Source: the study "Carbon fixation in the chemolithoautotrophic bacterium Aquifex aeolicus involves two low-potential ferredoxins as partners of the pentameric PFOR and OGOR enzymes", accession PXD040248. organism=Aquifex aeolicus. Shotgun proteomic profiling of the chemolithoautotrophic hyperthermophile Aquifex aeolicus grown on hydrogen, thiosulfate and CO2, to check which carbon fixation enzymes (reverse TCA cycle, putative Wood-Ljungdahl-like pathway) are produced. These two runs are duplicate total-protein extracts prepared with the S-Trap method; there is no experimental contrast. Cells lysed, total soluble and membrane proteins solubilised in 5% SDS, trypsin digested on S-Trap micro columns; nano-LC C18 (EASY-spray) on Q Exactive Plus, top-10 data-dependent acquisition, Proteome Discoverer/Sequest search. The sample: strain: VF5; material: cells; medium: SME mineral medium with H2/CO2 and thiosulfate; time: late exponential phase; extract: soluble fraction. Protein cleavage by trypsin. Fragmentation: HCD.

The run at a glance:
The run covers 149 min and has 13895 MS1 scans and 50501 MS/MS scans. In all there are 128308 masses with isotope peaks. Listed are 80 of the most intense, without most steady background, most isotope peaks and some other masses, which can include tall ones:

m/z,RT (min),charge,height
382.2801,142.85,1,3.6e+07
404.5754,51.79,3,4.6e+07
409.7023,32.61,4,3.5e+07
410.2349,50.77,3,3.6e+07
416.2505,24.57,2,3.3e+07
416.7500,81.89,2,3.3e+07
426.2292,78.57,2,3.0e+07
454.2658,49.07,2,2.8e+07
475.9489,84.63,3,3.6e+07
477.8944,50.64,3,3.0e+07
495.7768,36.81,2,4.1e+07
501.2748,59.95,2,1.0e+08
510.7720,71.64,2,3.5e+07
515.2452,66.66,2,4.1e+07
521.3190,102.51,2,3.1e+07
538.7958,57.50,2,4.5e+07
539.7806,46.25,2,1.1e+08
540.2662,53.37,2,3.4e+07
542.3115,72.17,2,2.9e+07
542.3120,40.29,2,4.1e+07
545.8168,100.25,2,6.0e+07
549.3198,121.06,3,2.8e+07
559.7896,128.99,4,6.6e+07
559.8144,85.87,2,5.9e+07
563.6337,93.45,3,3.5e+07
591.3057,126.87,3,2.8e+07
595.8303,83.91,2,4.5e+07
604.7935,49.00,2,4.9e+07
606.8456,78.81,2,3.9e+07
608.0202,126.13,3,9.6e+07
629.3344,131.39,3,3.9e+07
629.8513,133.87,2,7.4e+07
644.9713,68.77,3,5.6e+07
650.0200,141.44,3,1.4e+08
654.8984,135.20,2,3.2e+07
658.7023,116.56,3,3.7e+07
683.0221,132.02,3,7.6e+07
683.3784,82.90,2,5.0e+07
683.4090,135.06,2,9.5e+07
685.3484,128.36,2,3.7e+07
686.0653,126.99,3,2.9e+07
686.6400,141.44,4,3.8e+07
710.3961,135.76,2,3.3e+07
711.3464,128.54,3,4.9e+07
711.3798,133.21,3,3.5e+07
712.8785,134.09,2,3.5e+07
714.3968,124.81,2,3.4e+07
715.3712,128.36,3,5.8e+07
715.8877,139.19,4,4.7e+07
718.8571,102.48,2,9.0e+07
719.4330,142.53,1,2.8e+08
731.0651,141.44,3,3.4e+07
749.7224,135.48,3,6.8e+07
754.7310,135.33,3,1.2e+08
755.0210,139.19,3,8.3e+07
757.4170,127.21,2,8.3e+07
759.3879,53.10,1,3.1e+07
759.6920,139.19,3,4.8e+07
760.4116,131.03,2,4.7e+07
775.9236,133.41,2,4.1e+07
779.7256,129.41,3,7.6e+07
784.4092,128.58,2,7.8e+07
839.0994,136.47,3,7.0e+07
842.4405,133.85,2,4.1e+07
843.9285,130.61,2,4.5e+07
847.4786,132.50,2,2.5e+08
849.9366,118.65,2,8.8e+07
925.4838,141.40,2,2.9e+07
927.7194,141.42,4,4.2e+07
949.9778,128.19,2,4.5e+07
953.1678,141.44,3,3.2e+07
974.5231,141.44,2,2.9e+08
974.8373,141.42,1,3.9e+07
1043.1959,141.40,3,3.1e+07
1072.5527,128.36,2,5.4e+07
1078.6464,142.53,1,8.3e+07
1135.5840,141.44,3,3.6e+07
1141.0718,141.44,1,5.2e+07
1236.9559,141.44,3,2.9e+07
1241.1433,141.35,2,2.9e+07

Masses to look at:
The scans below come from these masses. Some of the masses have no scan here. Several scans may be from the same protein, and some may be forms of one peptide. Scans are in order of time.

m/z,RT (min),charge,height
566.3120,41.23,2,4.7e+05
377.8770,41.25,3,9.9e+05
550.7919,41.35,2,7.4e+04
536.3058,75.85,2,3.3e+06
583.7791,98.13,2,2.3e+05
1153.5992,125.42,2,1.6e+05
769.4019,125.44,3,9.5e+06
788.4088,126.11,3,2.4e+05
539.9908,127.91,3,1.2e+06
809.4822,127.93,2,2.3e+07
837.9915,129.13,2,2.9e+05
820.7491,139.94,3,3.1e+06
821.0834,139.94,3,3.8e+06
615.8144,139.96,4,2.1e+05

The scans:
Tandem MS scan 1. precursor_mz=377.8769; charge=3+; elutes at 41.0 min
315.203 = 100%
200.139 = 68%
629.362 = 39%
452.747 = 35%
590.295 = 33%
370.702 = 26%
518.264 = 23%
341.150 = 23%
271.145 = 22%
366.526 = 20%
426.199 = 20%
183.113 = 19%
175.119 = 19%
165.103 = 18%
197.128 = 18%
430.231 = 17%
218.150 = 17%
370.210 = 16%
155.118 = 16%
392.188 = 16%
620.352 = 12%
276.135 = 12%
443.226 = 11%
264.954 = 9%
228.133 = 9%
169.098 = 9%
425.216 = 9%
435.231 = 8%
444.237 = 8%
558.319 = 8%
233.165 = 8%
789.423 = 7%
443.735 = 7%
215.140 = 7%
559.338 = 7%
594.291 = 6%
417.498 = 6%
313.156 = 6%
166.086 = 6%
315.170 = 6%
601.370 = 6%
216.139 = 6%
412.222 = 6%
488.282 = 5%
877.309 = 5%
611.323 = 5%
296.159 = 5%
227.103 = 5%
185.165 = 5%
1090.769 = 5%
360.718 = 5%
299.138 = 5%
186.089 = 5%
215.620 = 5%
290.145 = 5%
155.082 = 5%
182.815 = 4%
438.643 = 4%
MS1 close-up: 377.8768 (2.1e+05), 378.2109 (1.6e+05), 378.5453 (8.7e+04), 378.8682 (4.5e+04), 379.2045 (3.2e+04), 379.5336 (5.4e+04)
Interpretation: NIFQAKDPAK
Est. probability: 0.99
Protein: 2-amino-3,7-dideoxy-D-threo-hept-6-ulosonate synthase (aroA', O67506)
Ion assignments: 315.20 y3 | 200.14 a2 | 629.36 y6 | 452.75 y8++ | 370.70 y7-NH3++ | 430.23 y4 | 218.15 y2 | 370.21 y7-H2O++ | 276.14 internal FQ | 443.23 internal QAKD | 228.13 b2 | 169.10 internal PA | 444.24 y8-NH3++ | 558.32 y5 | 443.74 y8-H2O++ | 412.22 y4-H2O | 215.62 y4++

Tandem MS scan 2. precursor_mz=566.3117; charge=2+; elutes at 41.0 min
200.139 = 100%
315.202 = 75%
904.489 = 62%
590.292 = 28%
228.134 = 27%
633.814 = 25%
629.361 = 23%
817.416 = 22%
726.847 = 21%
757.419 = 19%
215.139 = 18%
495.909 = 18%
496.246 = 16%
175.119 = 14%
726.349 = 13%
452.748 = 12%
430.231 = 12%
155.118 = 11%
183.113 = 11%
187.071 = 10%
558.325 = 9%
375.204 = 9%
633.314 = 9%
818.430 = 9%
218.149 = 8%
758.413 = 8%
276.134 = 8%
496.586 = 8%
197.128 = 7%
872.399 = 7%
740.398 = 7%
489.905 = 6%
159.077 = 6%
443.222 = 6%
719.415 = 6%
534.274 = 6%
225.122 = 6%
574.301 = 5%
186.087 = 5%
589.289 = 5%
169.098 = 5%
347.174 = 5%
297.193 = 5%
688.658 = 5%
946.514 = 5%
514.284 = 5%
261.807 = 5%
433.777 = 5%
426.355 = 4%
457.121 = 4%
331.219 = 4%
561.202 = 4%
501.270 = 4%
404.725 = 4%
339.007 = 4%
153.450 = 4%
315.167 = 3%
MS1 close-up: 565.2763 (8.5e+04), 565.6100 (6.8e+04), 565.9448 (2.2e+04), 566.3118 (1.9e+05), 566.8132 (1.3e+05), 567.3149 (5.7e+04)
The same neutral mass as scan 1, in a different charge state and at about the same time. Shared peaks include that scan's b2, y2, y3, y4, y5, y6 and y8++.
Interpretation: NIFQAKDPAK
Est. probability: 0.99
Protein: 2-amino-3,7-dideoxy-D-threo-hept-6-ulosonate synthase (aroA', O67506)
Ion assignments: 200.14 a2 | 315.20 y3 | 904.49 y8 | 228.13 b2 | 629.36 y6 | 817.42 b7 | 757.42 y7 | 452.75 y8++ | 430.23 y4 | 558.33 y5 | 375.20 b3 | 218.15 y2 | 276.13 internal FQ | 740.40 y7-NH3 | 443.22 internal QAKD | 574.30 b5 | 169.10 internal PA | 347.17 internal FQA | 297.19 y3-H2O | 315.17 internal AKD

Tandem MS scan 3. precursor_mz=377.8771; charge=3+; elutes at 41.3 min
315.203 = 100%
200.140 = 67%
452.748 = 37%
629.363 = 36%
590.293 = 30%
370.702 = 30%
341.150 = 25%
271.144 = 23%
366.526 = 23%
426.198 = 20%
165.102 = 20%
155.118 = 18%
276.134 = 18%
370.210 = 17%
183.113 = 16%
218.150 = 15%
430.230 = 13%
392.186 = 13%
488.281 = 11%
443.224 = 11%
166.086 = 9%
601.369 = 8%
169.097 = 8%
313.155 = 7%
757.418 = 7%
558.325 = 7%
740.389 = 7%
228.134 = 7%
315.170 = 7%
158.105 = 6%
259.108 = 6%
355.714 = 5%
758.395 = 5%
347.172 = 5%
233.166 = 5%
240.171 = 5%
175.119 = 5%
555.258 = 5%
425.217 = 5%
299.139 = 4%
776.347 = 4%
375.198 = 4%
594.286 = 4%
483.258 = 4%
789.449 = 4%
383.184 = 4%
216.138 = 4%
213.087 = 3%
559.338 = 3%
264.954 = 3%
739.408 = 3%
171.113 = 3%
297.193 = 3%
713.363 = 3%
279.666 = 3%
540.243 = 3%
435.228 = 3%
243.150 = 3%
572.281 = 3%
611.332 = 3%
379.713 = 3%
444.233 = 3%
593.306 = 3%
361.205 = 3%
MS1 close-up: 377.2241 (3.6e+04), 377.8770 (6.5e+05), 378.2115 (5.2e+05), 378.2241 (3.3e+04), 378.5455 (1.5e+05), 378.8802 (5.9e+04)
The same precursor as scan 1 and at about the same time. Recurring here: that scan's b2, y2, y3, y4, y5, y6 and y8++.
Interpretation: NIFQAKDPAK
Est. probability: 0.99
Protein: 2-amino-3,7-dideoxy-D-threo-hept-6-ulosonate synthase (aroA', O67506)
Ion assignments: 315.20 y3 | 200.14 a2 | 452.75 y8++ | 629.36 y6 | 370.70 y7-NH3++ | 276.13 internal FQ | 370.21 y7-H2O++ | 218.15 y2 | 430.23 y4 | 443.22 internal QAKD | 169.10 internal PA | 757.42 y7 | 558.33 y5 | 740.39 y7-NH3 | 228.13 b2 | 158.11 y3++ | 347.17 internal FQA | 213.09 internal DP | 739.41 y7-H2O | 297.19 y3-H2O | 279.67 y5++ | 444.23 y8-NH3++

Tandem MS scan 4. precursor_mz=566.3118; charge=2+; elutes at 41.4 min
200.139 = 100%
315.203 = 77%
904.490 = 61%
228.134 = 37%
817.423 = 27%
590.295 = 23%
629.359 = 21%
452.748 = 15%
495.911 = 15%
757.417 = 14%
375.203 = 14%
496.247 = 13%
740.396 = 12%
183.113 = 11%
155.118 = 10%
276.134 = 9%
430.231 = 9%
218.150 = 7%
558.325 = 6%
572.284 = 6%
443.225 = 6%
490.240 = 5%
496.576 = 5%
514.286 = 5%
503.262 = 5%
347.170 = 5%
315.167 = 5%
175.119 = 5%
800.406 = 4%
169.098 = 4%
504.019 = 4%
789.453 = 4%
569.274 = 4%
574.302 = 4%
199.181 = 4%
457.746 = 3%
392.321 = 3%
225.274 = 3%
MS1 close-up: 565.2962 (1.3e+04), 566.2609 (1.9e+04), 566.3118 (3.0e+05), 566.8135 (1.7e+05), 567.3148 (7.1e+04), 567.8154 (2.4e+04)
Same neutral mass as scan 1, in a different charge state and at about the same time. Recurring here: that scan's b2, y2, y3, y4, y5, y6 and y8++.
Interpretation: NIFQAKDPAK
Est. probability: 0.99
Protein: 2-amino-3,7-dideoxy-D-threo-hept-6-ulosonate synthase (aroA', O67506)
Ion assignments: 200.14 a2 | 315.20 y3 | 904.49 y8 | 228.13 b2 | 817.42 b7 | 629.36 y6 | 452.75 y8++ | 757.42 y7 | 375.20 b3 | 740.40 y7-NH3 | 276.13 internal FQ | 430.23 y4 | 218.15 y2 | 558.33 y5 | 443.23 internal QAKD | 503.26 b4 | 347.17 internal FQA | 315.17 internal AKD | 169.10 internal PA | 574.30 b5

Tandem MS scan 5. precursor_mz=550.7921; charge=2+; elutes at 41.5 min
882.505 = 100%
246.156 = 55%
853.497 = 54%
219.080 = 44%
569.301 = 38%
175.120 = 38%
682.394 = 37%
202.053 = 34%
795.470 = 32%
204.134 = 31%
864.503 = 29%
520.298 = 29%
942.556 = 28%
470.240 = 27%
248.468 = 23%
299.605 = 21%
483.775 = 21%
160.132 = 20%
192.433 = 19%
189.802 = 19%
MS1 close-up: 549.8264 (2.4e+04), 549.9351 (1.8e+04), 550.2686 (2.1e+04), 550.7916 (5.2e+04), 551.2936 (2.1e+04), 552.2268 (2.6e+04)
Interpretation: AM[Oxidation]SLIVHEGK
Est. probability: 0.99
Protein: 2-amino-3,7-dideoxy-D-threo-hept-6-ulosonate synthase (aroA', O67506)
Ion assignments: 882.51 y8 | 219.08 b2 | 569.30 y5 | 682.39 y6 | 795.47 y7 | 204.13 y2 | 864.50 y8-H2O | 470.24 y4

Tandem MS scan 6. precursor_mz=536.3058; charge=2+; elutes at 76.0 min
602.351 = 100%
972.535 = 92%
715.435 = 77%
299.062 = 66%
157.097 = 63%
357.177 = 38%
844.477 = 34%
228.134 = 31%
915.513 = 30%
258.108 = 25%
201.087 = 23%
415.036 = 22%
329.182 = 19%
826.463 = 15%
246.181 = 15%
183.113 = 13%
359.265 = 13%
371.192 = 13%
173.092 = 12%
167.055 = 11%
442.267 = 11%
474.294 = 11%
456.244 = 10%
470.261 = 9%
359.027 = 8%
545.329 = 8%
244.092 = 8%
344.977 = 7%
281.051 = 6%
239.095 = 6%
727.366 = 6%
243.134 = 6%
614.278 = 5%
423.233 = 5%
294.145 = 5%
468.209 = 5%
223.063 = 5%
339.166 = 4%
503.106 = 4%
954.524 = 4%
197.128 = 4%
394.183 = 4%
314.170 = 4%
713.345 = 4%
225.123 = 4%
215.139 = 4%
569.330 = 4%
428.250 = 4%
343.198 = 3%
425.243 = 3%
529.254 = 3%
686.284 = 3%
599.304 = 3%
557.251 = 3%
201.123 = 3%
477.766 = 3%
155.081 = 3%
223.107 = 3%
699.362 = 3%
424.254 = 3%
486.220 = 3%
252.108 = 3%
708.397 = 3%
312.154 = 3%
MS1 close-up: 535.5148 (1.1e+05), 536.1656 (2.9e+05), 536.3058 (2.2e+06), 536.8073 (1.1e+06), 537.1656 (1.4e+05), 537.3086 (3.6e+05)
Interpretation: VGAELGADIVK
Est. probability: 0.99
Protein: 2-amino-3,7-dideoxy-D-threo-hept-6-ulosonate synthase (aroA', O67506)
Ion assignments: 602.35 y6 | 972.54 y10 | 715.44 y7 | 157.10 b2 | 357.18 b4 | 844.48 y8 | 228.13 b3 | 915.51 y9 | 258.11 internal GAE | 201.09 internal AE | 329.18 a4 | 826.46 y8-H2O | 246.18 y2 | 359.27 y3 | 371.19 internal GAEL | 173.09 internal AE-CO | 442.27 a5 | 474.29 y4 | 470.26 b5 | 545.33 y5 | 244.09 internal GAD | 243.13 internal EL | 339.17 b4-H2O | 954.52 y10-H2O | 314.17 internal AEL | 713.35 b8 | 225.12 internal EL-H2O | 215.14 internal EL-CO | 477.77 y10-H2O++

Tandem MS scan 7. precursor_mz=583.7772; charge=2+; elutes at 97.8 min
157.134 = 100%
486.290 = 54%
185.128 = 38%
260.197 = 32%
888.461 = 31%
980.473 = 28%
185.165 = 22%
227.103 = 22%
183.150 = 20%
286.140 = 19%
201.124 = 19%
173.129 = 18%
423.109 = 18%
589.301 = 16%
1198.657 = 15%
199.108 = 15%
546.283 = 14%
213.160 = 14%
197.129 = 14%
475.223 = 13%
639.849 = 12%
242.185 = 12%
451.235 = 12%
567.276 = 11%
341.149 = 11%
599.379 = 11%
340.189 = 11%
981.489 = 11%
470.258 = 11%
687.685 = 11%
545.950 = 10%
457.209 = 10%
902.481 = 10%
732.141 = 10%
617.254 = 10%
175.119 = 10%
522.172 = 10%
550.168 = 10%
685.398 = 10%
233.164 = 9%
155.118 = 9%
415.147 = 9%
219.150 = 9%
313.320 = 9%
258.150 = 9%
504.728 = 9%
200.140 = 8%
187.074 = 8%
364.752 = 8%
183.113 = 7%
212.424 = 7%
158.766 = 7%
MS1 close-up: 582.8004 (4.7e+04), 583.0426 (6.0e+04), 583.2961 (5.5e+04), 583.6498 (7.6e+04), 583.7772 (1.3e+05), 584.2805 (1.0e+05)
Interpretation: unassigned

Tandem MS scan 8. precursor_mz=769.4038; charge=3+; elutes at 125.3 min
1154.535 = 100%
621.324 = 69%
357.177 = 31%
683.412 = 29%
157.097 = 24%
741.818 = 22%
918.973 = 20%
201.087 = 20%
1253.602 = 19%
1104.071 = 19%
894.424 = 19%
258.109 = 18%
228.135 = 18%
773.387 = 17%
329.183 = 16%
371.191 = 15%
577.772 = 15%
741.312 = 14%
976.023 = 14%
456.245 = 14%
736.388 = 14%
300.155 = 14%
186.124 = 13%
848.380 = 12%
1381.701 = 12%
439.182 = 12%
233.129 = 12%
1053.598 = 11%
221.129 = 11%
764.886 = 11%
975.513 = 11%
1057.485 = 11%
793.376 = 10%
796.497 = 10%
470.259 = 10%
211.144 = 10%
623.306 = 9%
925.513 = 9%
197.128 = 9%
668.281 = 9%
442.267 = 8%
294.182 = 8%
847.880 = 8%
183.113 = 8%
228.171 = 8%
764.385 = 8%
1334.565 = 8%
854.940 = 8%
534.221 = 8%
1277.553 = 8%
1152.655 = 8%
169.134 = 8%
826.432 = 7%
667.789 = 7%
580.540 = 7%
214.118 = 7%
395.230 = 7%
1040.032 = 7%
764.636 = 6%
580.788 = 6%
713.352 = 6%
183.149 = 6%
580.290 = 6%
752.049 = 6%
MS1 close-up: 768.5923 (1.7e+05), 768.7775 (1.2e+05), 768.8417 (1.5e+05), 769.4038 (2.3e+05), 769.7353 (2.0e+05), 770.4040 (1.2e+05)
Relative to scan 6, the neutral mass is about 1234.59 Da heavier. Recurring here: scan 6's b2, b3, b4, b5 and b8.
Interpretation: VGAELGADIVKVPYTGDPETFK
Est. probability: 0.99
Protein: 2-amino-3,7-dideoxy-D-threo-hept-6-ulosonate synthase (aroA', O67506)
Ion assignments: 1154.54 y10 | 621.32 y5 | 357.18 b4 | 157.10 b2 | 918.97 y17++ | 201.09 internal AE | 1253.60 y11 | 1104.07 y21++ | 894.42 y8 | 258.11 internal GAE | 228.14 b3 | 329.18 a4 | 371.19 internal GAEL | 577.77 y10++ | 976.02 y18++ iso1 | 300.16 internal ELG | 1381.70 y12 | 1053.60 b11 | 975.51 y18++ | 1057.49 y9 | 793.38 y7 | 470.26 b5 | 925.51 b10 | 197.13 internal VP | 442.27 a5 | 294.18 y2 | 228.17 internal VK | 854.94 y15++ | 534.22 internal PYTGD | 1152.66 b12 | 169.13 internal VP-CO | 826.43 b9 | 395.23 y3 | 1040.03 y19++ | 713.35 b8

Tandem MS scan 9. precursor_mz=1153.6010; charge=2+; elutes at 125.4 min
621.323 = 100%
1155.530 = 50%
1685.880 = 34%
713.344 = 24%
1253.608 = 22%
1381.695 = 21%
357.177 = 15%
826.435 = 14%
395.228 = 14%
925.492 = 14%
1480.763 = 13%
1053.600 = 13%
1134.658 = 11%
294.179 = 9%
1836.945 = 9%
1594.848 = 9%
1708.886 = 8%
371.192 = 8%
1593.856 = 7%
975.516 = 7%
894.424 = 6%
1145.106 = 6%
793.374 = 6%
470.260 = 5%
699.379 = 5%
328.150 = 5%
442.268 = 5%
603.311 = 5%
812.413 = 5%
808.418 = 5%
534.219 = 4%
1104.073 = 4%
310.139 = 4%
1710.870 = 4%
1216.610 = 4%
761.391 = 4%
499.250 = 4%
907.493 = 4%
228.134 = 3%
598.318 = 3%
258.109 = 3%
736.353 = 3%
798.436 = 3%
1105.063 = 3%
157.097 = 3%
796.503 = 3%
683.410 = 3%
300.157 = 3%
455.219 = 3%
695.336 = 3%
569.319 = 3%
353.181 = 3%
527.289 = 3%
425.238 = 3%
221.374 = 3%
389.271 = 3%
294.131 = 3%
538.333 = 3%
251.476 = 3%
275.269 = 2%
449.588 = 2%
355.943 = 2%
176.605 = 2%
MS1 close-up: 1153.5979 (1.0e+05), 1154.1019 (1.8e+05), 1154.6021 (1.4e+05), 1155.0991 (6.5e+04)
Same neutral mass as scan 8, at another charge and at about the same time. Shared peaks include scan 8's y3, y5, y7, y8, y11, y12, y18++ and y21++.
Interpretation: VGAELGADIVKVPYTGDPETFK
Est. probability: 0.99
Protein: 2-amino-3,7-dideoxy-D-threo-hept-6-ulosonate synthase (aroA', O67506)
Ion assignments: 621.32 y5 | 1685.88 b17 | 713.34 b8 | 1253.61 y11 | 1381.70 y12 | 357.18 b4 | 826.44 b9 | 395.23 y3 | 925.49 b10 | 1480.76 y13 | 1053.60 b11 | 1134.66 b12-H2O | 294.18 y2 | 1836.95 y17 | 1594.85 y14 iso1 | 1708.89 y15 | 371.19 internal GAEL | 1593.86 y14 | 975.52 y18++ | 894.42 y8 | 1145.11 precursor-NH3++ | 793.37 y7 | 470.26 b5 | 328.15 internal PET | 442.27 a5 | 603.31 y5-H2O | 808.42 b9-H2O | 534.22 internal PYTGD | 1104.07 y21++ | 310.14 internal PET-H2O | 907.49 b10-H2O | 228.13 b3 | 598.32 b7 | 258.11 internal GAE | 736.35 y6 | 798.44 a9 | 157.10 b2 | 300.16 internal ELG | 695.34 b8-H2O | 527.29 b6

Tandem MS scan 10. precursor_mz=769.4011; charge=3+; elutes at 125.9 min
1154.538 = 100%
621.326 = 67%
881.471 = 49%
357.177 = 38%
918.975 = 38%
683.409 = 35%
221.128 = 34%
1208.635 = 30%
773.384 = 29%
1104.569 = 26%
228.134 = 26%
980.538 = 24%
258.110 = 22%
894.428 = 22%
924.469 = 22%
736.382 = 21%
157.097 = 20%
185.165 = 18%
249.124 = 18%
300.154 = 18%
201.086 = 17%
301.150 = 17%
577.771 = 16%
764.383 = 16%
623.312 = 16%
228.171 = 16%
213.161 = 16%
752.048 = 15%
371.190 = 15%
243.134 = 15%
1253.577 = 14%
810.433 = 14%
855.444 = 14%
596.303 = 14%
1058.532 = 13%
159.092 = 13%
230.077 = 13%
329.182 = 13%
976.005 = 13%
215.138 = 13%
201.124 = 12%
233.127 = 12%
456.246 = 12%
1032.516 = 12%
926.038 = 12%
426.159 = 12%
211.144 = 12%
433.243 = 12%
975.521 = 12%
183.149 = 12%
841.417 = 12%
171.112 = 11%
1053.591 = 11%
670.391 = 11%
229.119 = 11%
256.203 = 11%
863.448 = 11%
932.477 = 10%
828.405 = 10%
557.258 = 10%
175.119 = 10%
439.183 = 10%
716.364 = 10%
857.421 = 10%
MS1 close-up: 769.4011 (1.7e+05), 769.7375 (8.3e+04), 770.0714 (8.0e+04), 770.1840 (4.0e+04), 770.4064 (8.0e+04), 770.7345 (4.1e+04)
The same neutral mass as scan 9, in a different charge state and at about the same time. The peaks in common include that scan's b2, b3, b4, b11, y5, y8 and y18++.
Interpretation: VGAELGADIVKVPYTGDPETFK
Est. probability: 0.90
Protein: 2-amino-3,7-dideoxy-D-threo-hept-6-ulosonate synthase (aroA', O67506)
Ion assignments: 1154.54 y10 | 621.33 y5 | 357.18 b4 | 918.98 y17++ | 228.13 b3 | 258.11 internal GAE | 894.43 y8 | 736.38 y21+++ | 157.10 b2 | 300.15 internal ELG | 577.77 y10++ | 329.18 a4 | 975.52 y18++ | 1053.59 b11

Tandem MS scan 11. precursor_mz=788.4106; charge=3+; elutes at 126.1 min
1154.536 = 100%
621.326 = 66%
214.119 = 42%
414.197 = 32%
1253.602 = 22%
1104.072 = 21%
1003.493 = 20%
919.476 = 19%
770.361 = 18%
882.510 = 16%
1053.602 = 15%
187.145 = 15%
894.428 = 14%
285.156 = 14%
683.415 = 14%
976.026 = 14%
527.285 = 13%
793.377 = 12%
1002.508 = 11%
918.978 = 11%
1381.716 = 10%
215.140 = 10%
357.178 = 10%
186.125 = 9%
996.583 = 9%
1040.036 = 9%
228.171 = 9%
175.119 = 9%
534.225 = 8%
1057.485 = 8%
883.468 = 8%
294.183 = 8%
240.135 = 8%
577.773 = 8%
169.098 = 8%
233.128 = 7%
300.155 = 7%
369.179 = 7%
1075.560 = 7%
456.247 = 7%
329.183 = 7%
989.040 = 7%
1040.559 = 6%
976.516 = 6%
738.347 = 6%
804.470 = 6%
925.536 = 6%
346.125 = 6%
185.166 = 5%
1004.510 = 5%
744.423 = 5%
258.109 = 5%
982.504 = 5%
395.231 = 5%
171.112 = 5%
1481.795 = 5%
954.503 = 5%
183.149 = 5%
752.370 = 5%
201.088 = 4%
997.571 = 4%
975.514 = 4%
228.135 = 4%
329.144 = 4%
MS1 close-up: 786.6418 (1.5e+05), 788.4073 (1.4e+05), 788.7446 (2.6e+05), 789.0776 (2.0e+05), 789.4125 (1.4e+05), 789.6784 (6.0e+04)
Relative to scan 8, this peptide measures about 57.02 Da heavier. The peaks in common include that scan's y10, y10++, y11, y12, y17++, y18++, y19++ and y21++. Shifted by that mass: that scan's b2 to 214.12, b3 to 285.16, b4 to 414.20, b5 to 527.29, b8 to 770.36.
Interpretation: [Carbamidomethyl]-VGAELGADIVKVPYTGDPETFK
Est. probability: 0.90
Protein: 2-amino-3,7-dideoxy-D-threo-hept-6-ulosonate synthase (aroA', O67506)
Ion assignments: 1154.54 y10 | 621.33 y5 | 214.12 b2 | 414.20 b4 | 1253.60 y11 | 1104.07 y21++ | 919.48 y17++ iso1 | 770.36 b8 | 894.43 y8 | 285.16 b3 | 527.29 b5 | 793.38 y7 | 918.98 y17++ | 1381.72 y12 | 357.18 internal LGAD | 186.13 a2 | 1040.04 y19++ | 228.17 internal VK | 534.23 internal PYTGD | 1057.49 y9 | 883.47 b9 | 294.18 y2 | 577.77 y10++ | 300.16 internal ELG | 1075.56 y20++ | 258.11 internal GAE | 982.50 b10 | 395.23 y3 | 171.11 internal LG | 752.37 b8-H2O | 201.09 internal AE | 975.51 y18++

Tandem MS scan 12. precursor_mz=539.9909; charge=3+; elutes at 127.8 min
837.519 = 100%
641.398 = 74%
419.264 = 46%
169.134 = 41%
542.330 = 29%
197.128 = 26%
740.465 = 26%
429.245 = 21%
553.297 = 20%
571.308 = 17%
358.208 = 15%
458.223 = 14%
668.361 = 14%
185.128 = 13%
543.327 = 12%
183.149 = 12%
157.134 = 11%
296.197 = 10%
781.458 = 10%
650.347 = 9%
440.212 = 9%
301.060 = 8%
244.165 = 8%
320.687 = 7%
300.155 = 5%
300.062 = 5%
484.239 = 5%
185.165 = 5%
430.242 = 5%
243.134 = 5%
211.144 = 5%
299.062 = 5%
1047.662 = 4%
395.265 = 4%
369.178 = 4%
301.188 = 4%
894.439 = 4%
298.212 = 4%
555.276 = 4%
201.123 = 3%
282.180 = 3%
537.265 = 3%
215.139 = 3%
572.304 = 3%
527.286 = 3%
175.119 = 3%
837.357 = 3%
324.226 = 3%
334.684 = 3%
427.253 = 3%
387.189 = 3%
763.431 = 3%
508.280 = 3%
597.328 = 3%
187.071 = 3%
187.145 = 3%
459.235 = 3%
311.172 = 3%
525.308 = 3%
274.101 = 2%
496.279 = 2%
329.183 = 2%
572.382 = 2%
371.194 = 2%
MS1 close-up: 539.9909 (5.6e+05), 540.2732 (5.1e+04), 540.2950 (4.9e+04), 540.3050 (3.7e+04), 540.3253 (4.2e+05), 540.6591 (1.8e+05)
Interpretation: LAIEGSPIPVVIAGGPK
Est. probability: 0.99
Protein: 2-amino-3,7-dideoxy-D-threo-hept-6-ulosonate synthase (aroA', O67506)
Ion assignments: 837.52 y9 | 641.40 y7 | 419.26 y9++ | 169.13 internal PV-CO | 542.33 y6 | 197.13 internal PV | 740.47 y8 | 429.25 y5 | 553.30 b6-H2O | 571.31 b6 | 358.21 y4 | 668.36 b7 | 185.13 b2 | 183.15 internal PI-CO | 157.13 a2 | 296.20 internal PVV | 650.35 b7-H2O | 244.17 y2 | 300.16 internal IEG | 243.13 internal IE | 211.14 internal PI | 1047.66 y11 | 301.19 y3 | 298.21 b3 | 215.14 internal IE-CO | 427.25 b4 | 387.19 internal IEGS | 763.43 b8-H2O | 187.07 internal EG | 525.31 y6-NH3 | 274.10 internal EGS | 371.19 internal AIEG

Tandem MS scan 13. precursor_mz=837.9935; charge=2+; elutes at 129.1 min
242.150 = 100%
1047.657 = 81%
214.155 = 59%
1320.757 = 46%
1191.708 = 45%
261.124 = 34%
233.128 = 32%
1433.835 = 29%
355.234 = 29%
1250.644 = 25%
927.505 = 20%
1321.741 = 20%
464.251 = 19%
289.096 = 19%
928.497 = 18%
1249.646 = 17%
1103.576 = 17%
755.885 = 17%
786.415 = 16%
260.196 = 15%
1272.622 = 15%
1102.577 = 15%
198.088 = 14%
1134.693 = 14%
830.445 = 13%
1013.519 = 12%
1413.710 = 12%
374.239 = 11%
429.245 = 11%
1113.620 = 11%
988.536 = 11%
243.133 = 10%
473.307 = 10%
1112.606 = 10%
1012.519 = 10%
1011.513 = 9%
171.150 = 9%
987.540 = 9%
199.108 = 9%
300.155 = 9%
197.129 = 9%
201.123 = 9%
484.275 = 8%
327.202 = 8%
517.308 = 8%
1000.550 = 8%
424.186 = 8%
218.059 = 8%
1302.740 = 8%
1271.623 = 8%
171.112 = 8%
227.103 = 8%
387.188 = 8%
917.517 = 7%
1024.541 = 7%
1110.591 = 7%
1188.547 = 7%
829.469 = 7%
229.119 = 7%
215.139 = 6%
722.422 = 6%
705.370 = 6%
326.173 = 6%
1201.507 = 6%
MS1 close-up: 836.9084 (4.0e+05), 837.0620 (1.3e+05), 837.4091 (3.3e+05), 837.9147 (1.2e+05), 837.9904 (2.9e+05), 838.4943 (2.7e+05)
Interpretation: [Carbamidomethyl]-LAIEGSPIPVVIAGGPK
Est. probability: 0.35
Competing matches: other (0.65)
Protein: 2-amino-3,7-dideoxy-D-threo-hept-6-ulosonate synthase (aroA', O67506), if the peptide is right
Ion assignments: 242.15 b2 | 1047.66 y11 | 214.16 a2 | 1320.76 y14 | 1191.71 y13 | 1433.84 y15 | 355.23 b3 | 1134.69 y12 | 429.25 y5 | 243.13 internal IE | 300.16 internal IEG | 197.13 internal PV | 484.28 b4 | 1302.74 y14-H2O | 171.11 b1 | 387.19 internal IEGS | 917.52 b9-H2O | 215.14 internal IE-CO

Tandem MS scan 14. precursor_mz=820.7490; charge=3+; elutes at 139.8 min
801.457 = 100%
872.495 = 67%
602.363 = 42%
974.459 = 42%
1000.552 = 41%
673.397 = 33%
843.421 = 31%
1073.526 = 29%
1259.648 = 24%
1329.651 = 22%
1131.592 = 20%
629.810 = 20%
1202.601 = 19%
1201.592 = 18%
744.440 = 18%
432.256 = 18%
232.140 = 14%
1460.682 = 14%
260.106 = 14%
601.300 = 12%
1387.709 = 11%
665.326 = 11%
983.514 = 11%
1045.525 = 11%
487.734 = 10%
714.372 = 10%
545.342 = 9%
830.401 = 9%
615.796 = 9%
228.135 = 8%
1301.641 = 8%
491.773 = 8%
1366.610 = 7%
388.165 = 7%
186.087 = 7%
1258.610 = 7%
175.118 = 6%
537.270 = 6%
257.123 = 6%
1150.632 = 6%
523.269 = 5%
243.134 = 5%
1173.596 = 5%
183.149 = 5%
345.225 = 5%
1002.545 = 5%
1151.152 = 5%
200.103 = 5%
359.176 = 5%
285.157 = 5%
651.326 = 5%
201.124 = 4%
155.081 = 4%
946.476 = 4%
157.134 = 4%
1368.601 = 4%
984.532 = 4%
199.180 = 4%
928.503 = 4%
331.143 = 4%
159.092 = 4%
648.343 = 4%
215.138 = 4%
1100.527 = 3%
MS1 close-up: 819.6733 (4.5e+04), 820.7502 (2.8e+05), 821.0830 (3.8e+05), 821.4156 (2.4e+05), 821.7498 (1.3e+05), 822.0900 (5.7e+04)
Interpretation: SEREVLEMVQGAMQAGAAGLSIGR
Est. probability: 0.99
Protein: 2-amino-3,7-dideoxy-D-threo-hept-6-ulosonate synthase (aroA', O67506)
Ion assignments: 801.46 y9 | 872.50 y10 | 602.36 y6 | 974.46 b8 | 1000.55 y11 | 673.40 y7 | 843.42 b7 | 1073.53 b9 | 1259.65 y14 | 1329.65 b12 | 1131.59 y12 | 629.81 b11++ | 1202.60 b10 iso1 | 1201.59 b10 | 744.44 y8 | 432.26 y4 | 232.14 y2 | 1460.68 b13 | 260.11 internal MQ | 601.30 b5 | 1387.71 y15 | 665.33 b12++ | 983.51 y11-NH3 | 487.73 b8++ | 714.37 b6 | 545.34 y5 | 830.40 b15++ | 228.14 internal VQ | 491.77 y11-H2O++ | 388.17 internal QGAM | 186.09 internal QG | 1258.61 b11 | 175.12 y1 | 537.27 b9++ | 257.12 internal QGA | 243.13 internal LE | 1173.60 a10 | 345.23 y3 | 200.10 internal QA | 359.18 internal MVQ | 285.16 internal VQG | 201.12 internal LS | 331.14 internal AMQ | 215.14 internal LE-CO

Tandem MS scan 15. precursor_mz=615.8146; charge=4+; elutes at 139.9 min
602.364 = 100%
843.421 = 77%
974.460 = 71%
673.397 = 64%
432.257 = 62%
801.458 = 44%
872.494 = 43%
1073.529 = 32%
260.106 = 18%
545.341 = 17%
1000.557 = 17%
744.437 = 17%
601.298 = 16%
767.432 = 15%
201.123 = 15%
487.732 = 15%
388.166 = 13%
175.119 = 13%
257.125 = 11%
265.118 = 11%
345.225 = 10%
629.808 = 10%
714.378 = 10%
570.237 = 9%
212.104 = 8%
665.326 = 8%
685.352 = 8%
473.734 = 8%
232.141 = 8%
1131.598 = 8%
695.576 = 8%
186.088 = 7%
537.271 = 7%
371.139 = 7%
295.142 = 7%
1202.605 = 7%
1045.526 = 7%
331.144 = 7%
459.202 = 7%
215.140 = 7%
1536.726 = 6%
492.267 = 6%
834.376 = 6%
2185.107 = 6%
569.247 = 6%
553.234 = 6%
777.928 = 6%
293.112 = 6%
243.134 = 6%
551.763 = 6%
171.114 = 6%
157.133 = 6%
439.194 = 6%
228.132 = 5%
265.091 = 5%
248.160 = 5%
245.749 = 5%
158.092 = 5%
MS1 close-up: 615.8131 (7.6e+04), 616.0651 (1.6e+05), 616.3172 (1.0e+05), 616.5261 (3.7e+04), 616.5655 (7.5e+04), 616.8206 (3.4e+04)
Same neutral mass as scan 14, in a different charge state and at about the same time. Recurring here: that scan's y5, y6, y7, y8, y9, y10, y11 and y12.
Interpretation: SEREVLEMVQGAMQAGAAGLSIGR
Est. probability: 0.99
Protein: 2-amino-3,7-dideoxy-D-threo-hept-6-ulosonate synthase (aroA', O67506)
Ion assignments: 602.36 y6 | 843.42 b7 | 974.46 b8 | 673.40 y7 | 432.26 y4 | 801.46 y9 | 872.49 y10 | 1073.53 b9 | 260.11 internal MQ | 545.34 y5 | 1000.56 y11 | 744.44 y8 | 601.30 b5 | 201.12 internal LS | 487.73 b8++ | 388.17 internal QGAM | 175.12 y1 | 257.13 internal QGA | 345.23 y3 | 629.81 b11++ | 714.38 b6 | 665.33 b12++ | 685.35 y15-H2O++ | 232.14 y2 | 1131.60 y12 | 186.09 internal QG | 537.27 b9++ | 331.14 internal AMQ | 215.14 internal LE-CO | 492.27 y11-NH3++ | 243.13 internal LE | 171.11 internal GL | 158.09 y1-NH3

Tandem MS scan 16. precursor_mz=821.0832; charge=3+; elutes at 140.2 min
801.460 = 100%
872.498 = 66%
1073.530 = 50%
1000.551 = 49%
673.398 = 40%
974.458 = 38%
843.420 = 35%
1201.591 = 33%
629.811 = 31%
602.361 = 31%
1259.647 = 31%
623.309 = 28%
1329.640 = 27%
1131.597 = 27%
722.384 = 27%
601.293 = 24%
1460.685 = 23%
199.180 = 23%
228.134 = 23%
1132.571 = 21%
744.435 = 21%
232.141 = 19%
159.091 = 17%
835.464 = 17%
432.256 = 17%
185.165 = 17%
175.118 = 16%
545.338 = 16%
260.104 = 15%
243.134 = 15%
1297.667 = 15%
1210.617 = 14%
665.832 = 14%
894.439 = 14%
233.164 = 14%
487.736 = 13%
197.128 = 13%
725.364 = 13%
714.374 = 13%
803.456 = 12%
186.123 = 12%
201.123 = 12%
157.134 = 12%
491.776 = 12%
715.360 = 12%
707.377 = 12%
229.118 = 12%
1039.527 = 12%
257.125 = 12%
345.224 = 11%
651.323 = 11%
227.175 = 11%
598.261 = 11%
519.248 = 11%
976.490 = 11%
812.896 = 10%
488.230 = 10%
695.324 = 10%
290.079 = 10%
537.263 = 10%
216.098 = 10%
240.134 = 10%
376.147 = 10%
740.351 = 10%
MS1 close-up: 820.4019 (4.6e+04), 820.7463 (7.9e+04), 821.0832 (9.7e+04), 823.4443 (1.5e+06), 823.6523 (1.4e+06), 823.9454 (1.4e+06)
Interpretation: SEREVLEMVQGAMQAGAAGLSIGR with an M+1 precursor
Est. probability: 0.99
Protein: 2-amino-3,7-dideoxy-D-threo-hept-6-ulosonate synthase (aroA', O67506)
Ion assignments: 801.46 y9 | 872.50 y10 | 1073.53 b9 | 1000.55 y11 | 673.40 y7 | 974.46 b8 | 843.42 b7 | 1201.59 b10 | 629.81 b11++ | 602.36 y6 | 1259.65 y14 | 1329.64 b12 | 1131.60 y12 | 601.29 b5 | 1460.69 b13 | 228.13 internal VQ | 744.44 y8 | 232.14 y2 | 432.26 y4 | 175.12 y1 | 545.34 y5 | 260.10 internal MQ | 243.13 internal LE | 487.74 b8++ | 714.37 b6 | 201.12 internal LS | 491.78 y11-H2O++ | 229.12 internal EV | 257.13 internal QGA | 345.22 y3 | 537.26 b9++

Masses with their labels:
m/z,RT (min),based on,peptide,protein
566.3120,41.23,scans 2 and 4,NIFQAKDPAK,aroA'
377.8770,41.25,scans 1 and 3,NIFQAKDPAK,aroA'
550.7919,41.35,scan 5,AM[Oxidation]SLIVHEGK,aroA'
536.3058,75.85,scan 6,VGAELGADIVK,aroA'
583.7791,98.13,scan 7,unknown,-
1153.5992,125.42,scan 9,VGAELGADIVKVPYTGDPETFK,aroA'
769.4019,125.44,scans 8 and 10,VGAELGADIVKVPYTGDPETFK,aroA'
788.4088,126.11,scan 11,[Carbamidomethyl]-VGAELGADIVKVPYTGDPETFK,aroA'
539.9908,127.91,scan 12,LAIEGSPIPVVIAGGPK,aroA'
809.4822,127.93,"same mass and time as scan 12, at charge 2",LAIEGSPIPVVIAGGPK,aroA'
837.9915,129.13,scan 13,[Carbamidomethyl]-LAIEGSPIPVVIAGGPK (only a guess),"aroA', if the peptide is right"
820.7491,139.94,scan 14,SEREVLEMVQGAMQAGAAGLSIGR,aroA'
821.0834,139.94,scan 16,SEREVLEMVQGAMQAGAAGLSIGR with an M+1 precursor,aroA'
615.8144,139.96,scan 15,SEREVLEMVQGAMQAGAAGLSIGR,aroA'

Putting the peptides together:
- Scans 1, 2, 3, 4, 5, 6, 8, 9, 10, 11, 12, 14, 15 and 16: 6 peptides of 2-amino-3,7-dideoxy-D-threo-hept-6-ulosonate synthase (aroA', O67506). These scans cover residues 167-205, 208-241 and 245-254 of its 264 residues. Scan 13 may belong here too.